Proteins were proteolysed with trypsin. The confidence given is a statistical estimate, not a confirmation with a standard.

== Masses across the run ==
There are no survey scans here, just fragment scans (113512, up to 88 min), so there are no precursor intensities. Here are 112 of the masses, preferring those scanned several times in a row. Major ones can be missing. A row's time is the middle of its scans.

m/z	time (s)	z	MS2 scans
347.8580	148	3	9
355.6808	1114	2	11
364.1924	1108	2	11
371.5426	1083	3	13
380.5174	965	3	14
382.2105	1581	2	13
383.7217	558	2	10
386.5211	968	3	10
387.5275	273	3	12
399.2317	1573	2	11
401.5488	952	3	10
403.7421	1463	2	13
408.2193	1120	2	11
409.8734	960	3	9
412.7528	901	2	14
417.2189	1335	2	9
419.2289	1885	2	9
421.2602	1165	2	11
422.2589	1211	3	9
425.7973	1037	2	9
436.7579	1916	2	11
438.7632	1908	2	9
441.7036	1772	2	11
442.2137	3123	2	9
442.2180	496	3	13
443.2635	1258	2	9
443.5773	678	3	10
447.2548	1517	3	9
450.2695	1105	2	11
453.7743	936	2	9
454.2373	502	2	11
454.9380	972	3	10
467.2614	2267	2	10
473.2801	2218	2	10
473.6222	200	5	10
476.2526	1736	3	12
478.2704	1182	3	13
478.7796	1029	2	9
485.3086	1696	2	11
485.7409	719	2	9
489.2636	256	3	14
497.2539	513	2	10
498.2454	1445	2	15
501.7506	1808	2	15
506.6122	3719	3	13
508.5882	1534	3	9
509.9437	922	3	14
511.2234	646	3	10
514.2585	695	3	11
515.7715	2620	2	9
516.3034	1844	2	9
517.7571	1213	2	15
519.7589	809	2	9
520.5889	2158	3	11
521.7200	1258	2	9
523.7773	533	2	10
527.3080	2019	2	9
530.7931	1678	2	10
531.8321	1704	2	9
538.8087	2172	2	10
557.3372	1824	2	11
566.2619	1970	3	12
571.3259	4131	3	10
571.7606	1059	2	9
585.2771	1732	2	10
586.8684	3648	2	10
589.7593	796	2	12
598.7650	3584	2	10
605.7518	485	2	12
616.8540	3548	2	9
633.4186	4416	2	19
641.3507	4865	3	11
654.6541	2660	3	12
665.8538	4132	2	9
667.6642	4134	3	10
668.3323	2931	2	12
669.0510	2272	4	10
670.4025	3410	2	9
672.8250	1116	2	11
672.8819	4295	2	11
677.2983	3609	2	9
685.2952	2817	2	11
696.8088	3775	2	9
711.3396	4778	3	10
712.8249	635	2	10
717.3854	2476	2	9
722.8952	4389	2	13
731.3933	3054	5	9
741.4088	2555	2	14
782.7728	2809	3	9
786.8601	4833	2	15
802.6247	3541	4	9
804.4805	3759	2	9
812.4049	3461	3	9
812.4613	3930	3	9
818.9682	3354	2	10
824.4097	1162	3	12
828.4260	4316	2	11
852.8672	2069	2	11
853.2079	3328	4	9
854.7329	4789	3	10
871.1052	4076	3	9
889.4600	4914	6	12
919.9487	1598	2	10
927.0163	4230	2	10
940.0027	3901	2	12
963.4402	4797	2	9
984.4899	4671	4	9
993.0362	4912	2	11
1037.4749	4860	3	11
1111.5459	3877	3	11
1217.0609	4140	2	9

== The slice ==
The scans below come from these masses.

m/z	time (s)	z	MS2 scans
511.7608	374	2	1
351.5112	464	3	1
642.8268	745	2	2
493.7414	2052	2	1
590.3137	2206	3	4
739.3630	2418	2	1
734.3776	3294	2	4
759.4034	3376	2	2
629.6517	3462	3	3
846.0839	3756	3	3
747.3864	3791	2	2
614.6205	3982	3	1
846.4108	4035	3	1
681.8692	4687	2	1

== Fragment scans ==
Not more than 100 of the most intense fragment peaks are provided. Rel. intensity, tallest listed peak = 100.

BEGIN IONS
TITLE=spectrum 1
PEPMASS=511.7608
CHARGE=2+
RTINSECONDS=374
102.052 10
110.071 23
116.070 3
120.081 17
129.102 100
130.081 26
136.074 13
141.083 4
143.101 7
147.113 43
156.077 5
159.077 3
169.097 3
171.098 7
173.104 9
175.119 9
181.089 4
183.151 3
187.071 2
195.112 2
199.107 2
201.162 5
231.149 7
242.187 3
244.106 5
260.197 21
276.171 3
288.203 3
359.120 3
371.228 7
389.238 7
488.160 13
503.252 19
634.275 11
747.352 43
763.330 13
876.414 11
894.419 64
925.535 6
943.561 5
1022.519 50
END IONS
Possible peptides: {"KFNEDELK": "99%"}
What each peak is:
m/z 147.113: y(1)
m/z 260.197: y(2)
m/z 389.238: y(3)
m/z 747.352: y(6)
m/z 894.419: y(7)
m/z 276.171: b(2)
m/z 634.275: b(5)
m/z 763.330: b(6)
m/z 876.414: b(7)
m/z 129.102: y(1)-H2O
m/z 242.187: y(2)-H2O
m/z 371.228: y(3)-H2O
m/z 503.252: parent-NH3²⁺
m/z 1022.519: parent
m/z 359.120: int. NED
m/z 488.160: int. NEDE
m/z 120.081: imm F

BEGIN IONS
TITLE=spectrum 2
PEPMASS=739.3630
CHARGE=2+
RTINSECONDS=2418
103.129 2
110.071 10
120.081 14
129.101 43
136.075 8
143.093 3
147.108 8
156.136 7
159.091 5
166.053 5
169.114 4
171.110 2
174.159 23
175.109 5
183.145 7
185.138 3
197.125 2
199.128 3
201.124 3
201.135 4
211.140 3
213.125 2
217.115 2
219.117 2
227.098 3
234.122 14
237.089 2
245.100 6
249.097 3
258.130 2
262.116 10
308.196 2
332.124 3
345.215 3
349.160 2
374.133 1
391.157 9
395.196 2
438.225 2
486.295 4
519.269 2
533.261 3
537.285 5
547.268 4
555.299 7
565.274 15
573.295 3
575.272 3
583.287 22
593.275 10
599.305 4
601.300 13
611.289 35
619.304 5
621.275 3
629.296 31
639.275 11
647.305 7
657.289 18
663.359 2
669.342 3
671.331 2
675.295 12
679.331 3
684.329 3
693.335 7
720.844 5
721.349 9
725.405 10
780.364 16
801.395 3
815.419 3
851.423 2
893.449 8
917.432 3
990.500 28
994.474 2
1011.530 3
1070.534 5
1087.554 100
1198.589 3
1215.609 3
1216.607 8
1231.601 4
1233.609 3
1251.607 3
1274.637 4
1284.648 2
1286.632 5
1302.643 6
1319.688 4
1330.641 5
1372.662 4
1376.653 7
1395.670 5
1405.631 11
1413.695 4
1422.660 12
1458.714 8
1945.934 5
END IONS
Possible peptides: {"NFEPPISFENQR": "90%"}
What each peak is:
m/z 693.335: y(5)
m/z 780.364: y(6)
m/z 893.449: y(7)
m/z 990.500: y(8)
m/z 1087.554: y(9)
m/z 1216.607: y(10)
m/z 262.116: b(2)
m/z 391.157: b(3)
m/z 438.225: y(7)-H2O²⁺
m/z 1070.534: y(9)-NH3
m/z 1198.589: y(10)-H2O
m/z 374.133: b(3)-NH3
m/z 234.122: a(2)
m/z 308.196: int. PPI
m/z 120.081: imm F

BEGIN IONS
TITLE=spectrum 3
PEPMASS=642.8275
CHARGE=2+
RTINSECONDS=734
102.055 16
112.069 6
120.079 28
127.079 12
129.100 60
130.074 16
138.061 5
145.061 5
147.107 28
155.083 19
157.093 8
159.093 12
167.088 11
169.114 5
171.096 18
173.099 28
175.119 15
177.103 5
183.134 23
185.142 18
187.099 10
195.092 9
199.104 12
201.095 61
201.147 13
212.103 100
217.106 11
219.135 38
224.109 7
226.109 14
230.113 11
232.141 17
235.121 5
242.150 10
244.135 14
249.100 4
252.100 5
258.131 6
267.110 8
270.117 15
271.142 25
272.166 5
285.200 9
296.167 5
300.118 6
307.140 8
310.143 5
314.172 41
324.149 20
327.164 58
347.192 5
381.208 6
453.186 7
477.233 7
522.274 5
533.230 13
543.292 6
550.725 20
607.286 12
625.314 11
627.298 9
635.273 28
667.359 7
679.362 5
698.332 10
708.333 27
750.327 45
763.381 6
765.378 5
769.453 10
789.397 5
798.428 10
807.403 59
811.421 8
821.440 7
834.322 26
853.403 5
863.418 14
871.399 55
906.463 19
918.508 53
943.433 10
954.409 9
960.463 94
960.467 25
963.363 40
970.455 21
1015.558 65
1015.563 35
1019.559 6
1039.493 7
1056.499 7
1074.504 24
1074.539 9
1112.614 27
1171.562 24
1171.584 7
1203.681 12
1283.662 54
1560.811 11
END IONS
Possible peptides: {"AELVYTSTM[Oxidation]PR isolated at M+1": "55%", "AELVYTSTMP[Oxidation]R isolated at M+1": "15%"}
Too few site-determining ions to place the modification firmly.
What each peak is for the leading candidate:
m/z 175.119: y(1)
m/z 272.166: y(2)
m/z 607.286: y(5)
m/z 708.333: y(6)
m/z 871.399: y(7)
m/z 970.455: y(8)
m/z 314.172: b(3)
m/z 543.292: y(5)-CH4SO
m/z 807.403: y(7)-CH4SO
m/z 853.403: y(7)-H2O
m/z 906.463: y(8)-CH4SO
m/z 477.233: y(8)-NH3²⁺
m/z 102.055: imm E

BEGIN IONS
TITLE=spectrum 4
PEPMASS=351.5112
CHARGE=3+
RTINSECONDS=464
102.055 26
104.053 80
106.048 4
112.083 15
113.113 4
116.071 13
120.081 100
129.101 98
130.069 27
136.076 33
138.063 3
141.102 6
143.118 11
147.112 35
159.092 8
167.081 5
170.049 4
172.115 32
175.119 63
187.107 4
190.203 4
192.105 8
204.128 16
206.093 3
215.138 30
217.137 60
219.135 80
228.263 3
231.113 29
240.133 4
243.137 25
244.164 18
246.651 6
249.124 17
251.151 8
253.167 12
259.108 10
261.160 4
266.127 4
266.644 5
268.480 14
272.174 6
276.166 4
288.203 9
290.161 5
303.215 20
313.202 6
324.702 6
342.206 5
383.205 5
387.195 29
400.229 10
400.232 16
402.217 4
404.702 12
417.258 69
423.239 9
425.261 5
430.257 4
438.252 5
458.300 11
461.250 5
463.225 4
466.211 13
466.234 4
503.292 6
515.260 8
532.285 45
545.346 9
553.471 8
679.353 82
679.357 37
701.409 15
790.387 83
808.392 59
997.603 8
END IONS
Possible peptides: {"MIEFDNKR": "99%"}
What each peak is:
m/z 175.119: y(1)
m/z 303.215: y(2)
m/z 417.258: y(3)
m/z 532.285: y(4)
m/z 266.644: y(4)²⁺
m/z 679.353: y(5)
m/z 808.392: y(6)
m/z 404.702: y(6)²⁺
m/z 461.250: y(7)²⁺
m/z 400.232: y(3)-NH3
m/z 515.260: y(4)-NH3
m/z 790.387: y(6)-H2O
m/z 217.137: a(2)
m/z 102.055: imm E
m/z 104.053: imm M
m/z 120.081: imm F

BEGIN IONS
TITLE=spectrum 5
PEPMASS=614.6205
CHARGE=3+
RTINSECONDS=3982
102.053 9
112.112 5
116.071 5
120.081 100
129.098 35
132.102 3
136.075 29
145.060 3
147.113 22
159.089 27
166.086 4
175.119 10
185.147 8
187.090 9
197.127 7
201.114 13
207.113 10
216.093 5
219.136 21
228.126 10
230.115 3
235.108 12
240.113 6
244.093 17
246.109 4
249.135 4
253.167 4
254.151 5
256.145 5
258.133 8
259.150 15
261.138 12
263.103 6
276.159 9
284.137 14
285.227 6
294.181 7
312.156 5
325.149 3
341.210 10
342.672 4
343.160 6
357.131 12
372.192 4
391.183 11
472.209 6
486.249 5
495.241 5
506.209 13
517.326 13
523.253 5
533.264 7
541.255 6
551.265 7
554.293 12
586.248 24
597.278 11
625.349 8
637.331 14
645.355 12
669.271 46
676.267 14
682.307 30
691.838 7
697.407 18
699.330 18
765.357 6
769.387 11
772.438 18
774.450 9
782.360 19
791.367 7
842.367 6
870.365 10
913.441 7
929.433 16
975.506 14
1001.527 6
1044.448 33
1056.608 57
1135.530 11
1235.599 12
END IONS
Possible peptides: {"QDVENLVDFIYDDEK": "98%"}
What each peak is:
m/z 147.113: y(1)
m/z 276.159: y(2)
m/z 391.183: y(3)
m/z 506.209: y(4)
m/z 669.271: y(5)
m/z 782.360: y(6)
m/z 929.433: y(7)
m/z 1044.448: y(8)
m/z 244.093: b(2)
m/z 343.160: b(3)
m/z 472.209: b(4)
m/z 586.248: b(5)
m/z 699.330: b(6)
m/z 913.441: b(8)
m/z 187.090: y(3)-H2O²⁺
m/z 791.367: y(13)-NH3²⁺
m/z 325.149: b(3)-H2O
m/z 682.307: b(6)-NH3
m/z 235.108: int. DF-CO
m/z 263.103: int. DF
m/z 120.081: imm F
m/z 136.075: imm Y

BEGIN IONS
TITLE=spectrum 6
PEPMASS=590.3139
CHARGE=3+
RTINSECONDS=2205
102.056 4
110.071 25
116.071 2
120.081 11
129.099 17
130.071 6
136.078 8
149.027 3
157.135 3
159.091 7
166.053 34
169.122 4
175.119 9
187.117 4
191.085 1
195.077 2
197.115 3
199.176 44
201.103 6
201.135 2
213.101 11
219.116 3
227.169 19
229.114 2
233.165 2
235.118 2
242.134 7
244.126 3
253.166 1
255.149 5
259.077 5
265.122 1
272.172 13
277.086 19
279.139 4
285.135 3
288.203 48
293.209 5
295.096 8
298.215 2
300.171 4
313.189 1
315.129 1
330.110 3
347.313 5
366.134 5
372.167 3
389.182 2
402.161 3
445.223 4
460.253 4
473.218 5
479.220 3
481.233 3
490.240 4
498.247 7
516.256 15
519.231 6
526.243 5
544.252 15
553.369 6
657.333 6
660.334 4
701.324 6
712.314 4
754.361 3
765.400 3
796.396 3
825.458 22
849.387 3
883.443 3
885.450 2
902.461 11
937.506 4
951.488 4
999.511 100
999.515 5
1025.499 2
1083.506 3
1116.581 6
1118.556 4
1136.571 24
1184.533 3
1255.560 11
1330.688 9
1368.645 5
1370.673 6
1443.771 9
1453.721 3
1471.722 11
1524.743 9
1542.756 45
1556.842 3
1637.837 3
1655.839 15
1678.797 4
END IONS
Possible peptides: {"ILATSFHPELAEGDIR": "99%"}
What each peak is:
m/z 175.119: y(1)
m/z 288.203: y(2)
m/z 460.253: y(4)
m/z 660.334: y(6)
m/z 902.461: y(8)
m/z 999.511: y(9)
m/z 1136.571: y(10)
m/z 1370.673: y(12)
m/z 1471.722: y(13)
m/z 1542.756: y(14)
m/z 1655.839: y(15)
m/z 298.215: b(3)
m/z 1118.556: y(10)-H2O
m/z 1453.721: y(13)-H2O
m/z 1524.743: y(14)-H2O
m/z 1637.837: y(15)-H2O
m/z 235.118: int. HP
m/z 285.135: int. FH
m/z 372.167: int. SFH
m/z 473.218: int. TSFH
m/z 102.056: imm E
m/z 110.071: imm H
m/z 120.081: imm F

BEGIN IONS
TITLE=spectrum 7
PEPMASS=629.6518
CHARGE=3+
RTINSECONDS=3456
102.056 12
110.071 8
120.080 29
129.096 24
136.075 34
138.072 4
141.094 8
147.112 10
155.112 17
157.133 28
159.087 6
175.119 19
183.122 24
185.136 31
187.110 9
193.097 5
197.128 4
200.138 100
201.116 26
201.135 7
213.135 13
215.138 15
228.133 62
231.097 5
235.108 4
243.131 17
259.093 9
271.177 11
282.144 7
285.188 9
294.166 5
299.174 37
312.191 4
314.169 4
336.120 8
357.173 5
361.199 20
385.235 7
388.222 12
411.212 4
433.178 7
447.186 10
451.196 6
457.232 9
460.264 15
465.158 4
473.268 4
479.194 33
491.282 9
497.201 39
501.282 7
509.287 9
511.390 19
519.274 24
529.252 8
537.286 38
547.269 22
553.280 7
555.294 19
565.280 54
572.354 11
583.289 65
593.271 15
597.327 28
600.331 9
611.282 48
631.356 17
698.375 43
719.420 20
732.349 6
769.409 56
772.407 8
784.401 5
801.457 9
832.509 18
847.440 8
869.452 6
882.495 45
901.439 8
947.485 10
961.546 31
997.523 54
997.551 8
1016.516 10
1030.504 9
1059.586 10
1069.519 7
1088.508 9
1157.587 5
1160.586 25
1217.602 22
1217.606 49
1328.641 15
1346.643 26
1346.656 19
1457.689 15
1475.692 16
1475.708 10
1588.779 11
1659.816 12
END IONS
Possible peptides: {"NLALEEGYDLATHVWR": "99%"}
What each peak is:
m/z 175.119: y(1)
m/z 361.199: y(2)
m/z 460.264: y(3)
m/z 597.327: y(4)
m/z 698.375: y(5)
m/z 769.409: y(6)
m/z 882.495: y(7)
m/z 997.523: y(8)
m/z 1160.586: y(9)
m/z 1217.606: y(10)
m/z 1346.643: y(11)
m/z 1475.692: y(12)
m/z 1588.779: y(13)
m/z 1659.816: y(14)
m/z 228.133: b(2)
m/z 299.174: b(3)
m/z 1328.641: y(11)-H2O
m/z 1457.689: y(12)-H2O
m/z 282.144: b(3)-NH3
m/z 200.138: a(2)
m/z 271.177: a(3)
m/z 314.169: int. ALE
m/z 336.120: int. GYD
m/z 102.056: imm E
m/z 110.071: imm H
m/z 136.075: imm Y

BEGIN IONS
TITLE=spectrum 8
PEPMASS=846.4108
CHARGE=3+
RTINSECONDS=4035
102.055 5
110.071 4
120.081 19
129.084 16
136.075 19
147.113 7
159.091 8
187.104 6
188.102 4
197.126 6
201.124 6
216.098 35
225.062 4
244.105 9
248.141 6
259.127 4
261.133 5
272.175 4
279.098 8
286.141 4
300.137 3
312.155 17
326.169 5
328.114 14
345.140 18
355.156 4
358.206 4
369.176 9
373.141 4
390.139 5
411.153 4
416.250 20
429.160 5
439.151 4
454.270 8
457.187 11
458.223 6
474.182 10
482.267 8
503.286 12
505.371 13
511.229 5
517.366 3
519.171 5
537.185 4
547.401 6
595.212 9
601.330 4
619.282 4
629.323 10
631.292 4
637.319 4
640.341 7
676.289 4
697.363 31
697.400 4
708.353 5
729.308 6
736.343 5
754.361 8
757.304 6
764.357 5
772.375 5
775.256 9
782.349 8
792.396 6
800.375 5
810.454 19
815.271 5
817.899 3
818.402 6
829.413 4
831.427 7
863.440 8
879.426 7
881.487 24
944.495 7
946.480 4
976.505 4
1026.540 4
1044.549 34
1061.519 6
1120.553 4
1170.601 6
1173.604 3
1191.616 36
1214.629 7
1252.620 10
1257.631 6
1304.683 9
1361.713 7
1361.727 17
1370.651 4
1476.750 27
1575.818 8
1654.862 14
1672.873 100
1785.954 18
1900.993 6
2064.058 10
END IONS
Possible peptides: {"TNEEYDLPVN[Deamidated]GLFYAIGHSPATK": "99%"}
What each peak is:
m/z 147.113: y(1)
m/z 416.250: y(4)
m/z 503.286: y(5)
m/z 640.341: y(6)
m/z 697.363: y(7)
m/z 810.454: y(8)
m/z 881.487: y(9)
m/z 1044.549: y(10)
m/z 1191.616: y(11)
m/z 1361.727: y(13)
m/z 1476.750: y(14)
m/z 1575.818: y(15)
m/z 1672.873: y(16)
m/z 1785.954: y(17)
m/z 1900.993: y(18)
m/z 2064.058: y(19)
m/z 216.098: b(2)
m/z 345.140: b(3)
m/z 474.182: b(4)
m/z 1026.540: y(10)-H2O
m/z 1173.604: y(11)-H2O
m/z 1654.862: y(16)-H2O
m/z 328.114: b(3)-NH3
m/z 188.102: a(2)
m/z 279.098: int. YD
m/z 286.141: int. N[Deamidated]GL
m/z 312.155: int. PVN[Deamidated]
m/z 326.169: int. DLP
m/z 369.176: int. PVN[Deamidated]G
m/z 537.185: int. EEYD
m/z 102.055: imm E
m/z 110.071: imm H
m/z 120.081: imm F
m/z 136.075: imm Y

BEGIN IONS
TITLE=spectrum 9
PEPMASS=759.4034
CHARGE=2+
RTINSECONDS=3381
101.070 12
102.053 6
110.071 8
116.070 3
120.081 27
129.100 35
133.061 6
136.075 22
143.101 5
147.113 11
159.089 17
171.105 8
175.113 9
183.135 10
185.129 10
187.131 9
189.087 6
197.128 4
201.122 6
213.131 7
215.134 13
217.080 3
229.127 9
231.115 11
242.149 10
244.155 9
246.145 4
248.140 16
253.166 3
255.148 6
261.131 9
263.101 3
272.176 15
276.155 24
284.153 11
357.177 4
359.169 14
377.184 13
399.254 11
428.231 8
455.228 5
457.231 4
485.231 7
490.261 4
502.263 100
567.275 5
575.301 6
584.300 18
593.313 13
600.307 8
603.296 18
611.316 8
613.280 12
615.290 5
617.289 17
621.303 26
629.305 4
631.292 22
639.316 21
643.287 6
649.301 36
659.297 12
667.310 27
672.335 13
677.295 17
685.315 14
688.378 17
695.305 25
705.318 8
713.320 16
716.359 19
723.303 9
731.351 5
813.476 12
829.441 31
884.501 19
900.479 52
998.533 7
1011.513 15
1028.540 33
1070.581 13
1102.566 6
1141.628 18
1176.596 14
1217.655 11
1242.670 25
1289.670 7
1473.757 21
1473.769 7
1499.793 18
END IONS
Possible peptides: {"QFTLQALVDPETR": "99%"}
What each peak is:
m/z 502.263: y(4)
m/z 617.289: y(5)
m/z 716.359: y(6)
m/z 829.441: y(7)
m/z 900.479: y(8)
m/z 1028.540: y(9)
m/z 1141.628: y(10)
m/z 1242.670: y(11)
m/z 377.184: b(3)
m/z 490.261: b(4)
m/z 485.231: y(4)-NH3
m/z 1011.513: y(9)-NH3
m/z 359.169: b(3)-H2O
m/z 672.335: b(6)-NH3
m/z 998.533: b(9)-H2O
m/z 101.070: a(1)
m/z 248.140: a(2)
m/z 120.081: imm F

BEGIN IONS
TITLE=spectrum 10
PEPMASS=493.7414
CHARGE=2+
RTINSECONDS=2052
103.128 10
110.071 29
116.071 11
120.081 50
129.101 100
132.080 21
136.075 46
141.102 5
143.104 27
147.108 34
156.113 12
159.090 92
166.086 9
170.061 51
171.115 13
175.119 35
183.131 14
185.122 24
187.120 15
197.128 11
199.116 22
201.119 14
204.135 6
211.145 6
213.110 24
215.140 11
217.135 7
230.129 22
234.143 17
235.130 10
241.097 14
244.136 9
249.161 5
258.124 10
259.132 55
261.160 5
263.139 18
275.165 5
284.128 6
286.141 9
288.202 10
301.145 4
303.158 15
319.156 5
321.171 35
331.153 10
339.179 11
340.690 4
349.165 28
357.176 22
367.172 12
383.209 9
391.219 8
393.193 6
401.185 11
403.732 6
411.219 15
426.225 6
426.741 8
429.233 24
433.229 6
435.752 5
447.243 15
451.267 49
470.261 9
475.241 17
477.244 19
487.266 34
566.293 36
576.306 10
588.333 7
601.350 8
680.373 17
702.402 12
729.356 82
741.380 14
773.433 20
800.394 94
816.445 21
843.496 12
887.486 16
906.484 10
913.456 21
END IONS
Possible peptides: {"WAYDYLR": "99%"}
What each peak is:
m/z 175.119: y(1)
m/z 288.202: y(2)
m/z 451.267: y(3)
m/z 566.293: y(4)
m/z 729.356: y(5)
m/z 800.394: y(6)
m/z 258.124: b(2)
m/z 230.129: a(2)
m/z 393.193: a(3)
m/z 136.075: imm Y
m/z 159.090: imm W

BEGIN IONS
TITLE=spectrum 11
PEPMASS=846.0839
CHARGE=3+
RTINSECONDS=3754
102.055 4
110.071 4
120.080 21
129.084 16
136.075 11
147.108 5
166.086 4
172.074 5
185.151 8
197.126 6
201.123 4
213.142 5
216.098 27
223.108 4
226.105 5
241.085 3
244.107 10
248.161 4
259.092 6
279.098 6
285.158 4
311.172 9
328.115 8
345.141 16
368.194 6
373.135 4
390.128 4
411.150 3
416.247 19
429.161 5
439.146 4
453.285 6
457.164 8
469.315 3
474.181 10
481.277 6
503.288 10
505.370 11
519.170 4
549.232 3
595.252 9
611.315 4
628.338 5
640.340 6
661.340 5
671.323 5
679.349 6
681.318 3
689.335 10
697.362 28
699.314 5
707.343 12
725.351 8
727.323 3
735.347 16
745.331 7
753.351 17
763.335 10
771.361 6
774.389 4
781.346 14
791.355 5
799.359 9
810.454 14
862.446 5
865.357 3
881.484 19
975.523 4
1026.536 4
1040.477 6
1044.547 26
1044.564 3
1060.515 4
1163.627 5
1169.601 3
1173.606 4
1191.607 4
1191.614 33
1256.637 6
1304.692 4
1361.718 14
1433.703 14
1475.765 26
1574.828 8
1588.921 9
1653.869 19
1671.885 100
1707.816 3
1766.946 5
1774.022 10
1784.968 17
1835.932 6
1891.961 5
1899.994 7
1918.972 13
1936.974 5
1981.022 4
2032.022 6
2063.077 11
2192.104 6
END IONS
Relative to scan 8, the neutral mass is about 0.98 Da lighter. The peaks in common include that scan's y(5), y(6), y(7), y(8), y(9), y(10), y(11) and y(13). Shifted by that mass: scan 8's y(14) to 1475.765, y(15) to 1574.828, y(16) to 1671.885, y(17) to 1784.968, y(18) to 1899.994.
Possible peptides: {"TNEEYDLPVNGLFYAIGHSPATK": "99%"}
What each peak is:
m/z 248.161: y(2)
m/z 416.247: y(4)
m/z 503.288: y(5)
m/z 640.340: y(6)
m/z 697.362: y(7)
m/z 810.454: y(8)
m/z 881.484: y(9)
m/z 1044.547: y(10)
m/z 1191.614: y(11)
m/z 1304.692: y(12)
m/z 1361.718: y(13)
m/z 1475.765: y(14)
m/z 1574.828: y(15)
m/z 1671.885: y(16)
m/z 1784.968: y(17)
m/z 1899.994: y(18)
m/z 2063.077: y(19)
m/z 2192.104: y(20)
m/z 774.389: y(21)³⁺
m/z 216.098: b(2)
m/z 345.141: b(3)
m/z 474.181: b(4)
m/z 865.357: b(7)
m/z 679.349: y(7)-H2O
m/z 1026.536: y(10)-H2O
m/z 1173.606: y(11)-H2O
m/z 1653.869: y(16)-H2O
m/z 1766.946: y(17)-H2O
m/z 328.115: b(3)-NH3
m/z 197.126: int. PV
m/z 259.092: int. EE
m/z 279.098: int. YD
m/z 285.158: int. NGL
m/z 311.172: int. PVN
m/z 368.194: int. PVNG
m/z 373.135: int. NEE
m/z 481.277: int. PVNGL
m/z 102.055: imm E
m/z 110.071: imm H
m/z 120.080: imm F
m/z 136.075: imm Y

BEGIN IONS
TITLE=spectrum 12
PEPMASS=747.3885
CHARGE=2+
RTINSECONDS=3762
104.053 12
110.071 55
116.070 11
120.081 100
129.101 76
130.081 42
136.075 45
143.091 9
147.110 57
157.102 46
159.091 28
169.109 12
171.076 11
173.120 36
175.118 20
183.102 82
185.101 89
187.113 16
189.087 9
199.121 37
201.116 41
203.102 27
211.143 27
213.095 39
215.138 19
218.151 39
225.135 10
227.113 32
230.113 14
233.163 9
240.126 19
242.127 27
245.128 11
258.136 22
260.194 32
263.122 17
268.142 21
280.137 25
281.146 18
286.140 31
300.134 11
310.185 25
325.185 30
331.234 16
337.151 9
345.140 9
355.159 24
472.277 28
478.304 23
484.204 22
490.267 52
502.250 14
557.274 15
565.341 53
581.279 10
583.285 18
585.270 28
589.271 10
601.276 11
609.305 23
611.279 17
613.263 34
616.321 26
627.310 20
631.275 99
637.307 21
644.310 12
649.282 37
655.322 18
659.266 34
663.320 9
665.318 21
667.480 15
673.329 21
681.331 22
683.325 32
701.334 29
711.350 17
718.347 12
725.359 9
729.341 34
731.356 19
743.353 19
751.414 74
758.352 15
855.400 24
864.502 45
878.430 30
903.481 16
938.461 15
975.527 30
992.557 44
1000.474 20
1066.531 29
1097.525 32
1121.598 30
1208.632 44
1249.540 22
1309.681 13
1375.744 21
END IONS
Possible peptides: {"[Delta:H(2)C(2)]-TGTSEQLWSFIAK": "65%"}
What each peak is:
m/z 218.151: y(2)
m/z 331.234: y(3)
m/z 478.304: y(4)
m/z 565.341: y(5)
m/z 751.414: y(6)
m/z 864.502: y(7)
m/z 992.557: y(8)
m/z 1121.598: y(9)
m/z 1208.632: y(10)
m/z 1309.681: y(11)
m/z 286.140: b(3)
m/z 743.353: b(7)
m/z 129.101: y(1)-H2O
m/z 975.527: y(8)-NH3
m/z 355.159: b(4)-H2O
m/z 484.204: b(5)-H2O
m/z 345.140: int. SEQ
m/z 557.274: int. EQLW
m/z 120.081: imm F
m/z 159.091: imm W

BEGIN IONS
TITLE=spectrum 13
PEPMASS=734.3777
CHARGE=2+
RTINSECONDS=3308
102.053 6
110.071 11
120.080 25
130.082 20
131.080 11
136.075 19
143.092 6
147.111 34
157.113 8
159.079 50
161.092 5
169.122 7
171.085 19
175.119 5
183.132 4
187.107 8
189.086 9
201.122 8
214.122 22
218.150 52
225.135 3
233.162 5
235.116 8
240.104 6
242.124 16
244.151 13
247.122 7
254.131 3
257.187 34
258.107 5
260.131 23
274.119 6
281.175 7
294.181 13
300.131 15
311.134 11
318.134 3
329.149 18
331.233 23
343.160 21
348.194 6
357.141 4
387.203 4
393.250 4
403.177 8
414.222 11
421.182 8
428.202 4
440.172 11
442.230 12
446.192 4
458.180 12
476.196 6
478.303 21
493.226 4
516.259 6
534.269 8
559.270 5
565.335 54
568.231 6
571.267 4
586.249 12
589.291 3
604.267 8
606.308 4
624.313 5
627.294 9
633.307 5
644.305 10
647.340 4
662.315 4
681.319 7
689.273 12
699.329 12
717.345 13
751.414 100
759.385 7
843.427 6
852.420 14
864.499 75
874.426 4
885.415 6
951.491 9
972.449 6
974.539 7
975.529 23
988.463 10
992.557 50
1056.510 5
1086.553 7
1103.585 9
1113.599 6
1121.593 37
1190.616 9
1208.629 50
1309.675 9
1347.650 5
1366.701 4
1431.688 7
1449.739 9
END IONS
Possible peptides: {"TGTSEQLWSFIAK": "99%"}
What each peak is:
m/z 147.111: y(1)
m/z 218.150: y(2)
m/z 331.233: y(3)
m/z 478.303: y(4)
m/z 565.335: y(5)
m/z 751.414: y(6)
m/z 864.499: y(7)
m/z 992.557: y(8)
m/z 1121.593: y(9)
m/z 1208.629: y(10)
m/z 1309.675: y(11)
m/z 1366.701: y(12)
m/z 159.079: b(2)
m/z 476.196: b(5)
m/z 717.345: b(7)
m/z 201.122: y(2)-NH3
m/z 974.539: y(8)-H2O
m/z 975.529: y(8)-NH3
m/z 1103.585: y(9)-H2O
m/z 1190.616: y(10)-H2O
m/z 329.149: b(4)-H2O
m/z 586.249: b(6)-H2O
m/z 699.329: b(7)-H2O
m/z 885.415: b(8)-H2O
m/z 972.449: b(9)-H2O
m/z 131.080: a(2)
m/z 161.092: int. TS-CO
m/z 189.086: int. TS
m/z 258.107: int. EQ
m/z 274.119: int. WS
m/z 348.194: int. SFI
m/z 387.203: int. LWS
m/z 534.269: int. LWSF
m/z 120.080: imm F

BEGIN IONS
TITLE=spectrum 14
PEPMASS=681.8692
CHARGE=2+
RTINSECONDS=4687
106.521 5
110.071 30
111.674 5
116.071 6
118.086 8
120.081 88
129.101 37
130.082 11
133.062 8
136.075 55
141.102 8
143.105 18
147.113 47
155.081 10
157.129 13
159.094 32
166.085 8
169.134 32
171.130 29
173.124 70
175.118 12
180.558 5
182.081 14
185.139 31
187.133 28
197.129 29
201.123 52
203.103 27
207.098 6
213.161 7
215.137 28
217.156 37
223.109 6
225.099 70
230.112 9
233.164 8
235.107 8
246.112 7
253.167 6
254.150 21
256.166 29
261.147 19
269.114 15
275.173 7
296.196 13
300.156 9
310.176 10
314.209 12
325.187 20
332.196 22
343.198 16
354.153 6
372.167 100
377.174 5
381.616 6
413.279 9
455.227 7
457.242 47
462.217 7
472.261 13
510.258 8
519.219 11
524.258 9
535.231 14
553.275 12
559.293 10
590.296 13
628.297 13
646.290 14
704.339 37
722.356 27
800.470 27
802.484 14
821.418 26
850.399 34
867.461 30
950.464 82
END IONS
Possible peptides: {"NPLFSYVEPVVV": "99%"}
What each peak is:
m/z 118.086: y(1)
m/z 217.156: y(2)
m/z 413.279: y(4)
m/z 325.187: b(3)
m/z 472.261: b(4)
m/z 559.293: b(5)
m/z 722.356: b(6)
m/z 821.418: b(7)
m/z 950.464: b(8)
m/z 455.227: b(4)-NH3
m/z 704.339: b(6)-H2O
m/z 296.196: int. PVV
m/z 120.081: imm F
m/z 136.075: imm Y

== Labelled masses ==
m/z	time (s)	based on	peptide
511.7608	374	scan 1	KFNEDELK
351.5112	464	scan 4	MIEFDNKR
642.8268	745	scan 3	AELVYTSTM[Oxidation]PR isolated at M+1 (uncertain)
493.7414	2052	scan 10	WAYDYLR
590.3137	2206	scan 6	ILATSFHPELAEGDIR
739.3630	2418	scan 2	NFEPPISFENQR
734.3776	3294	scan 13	TGTSEQLWSFIAK
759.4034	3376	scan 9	QFTLQALVDPETR
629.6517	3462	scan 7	NLALEEGYDLATHVWR
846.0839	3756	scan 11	TNEEYDLPVNGLFYAIGHSPATK
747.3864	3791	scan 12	[Delta:H(2)C(2)]-TGTSEQLWSFIAK (uncertain)
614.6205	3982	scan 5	QDVENLVDFIYDDEK
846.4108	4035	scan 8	TNEEYDLPVN[Deamidated]GLFYAIGHSPATK
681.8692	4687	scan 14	NPLFSYVEPVVV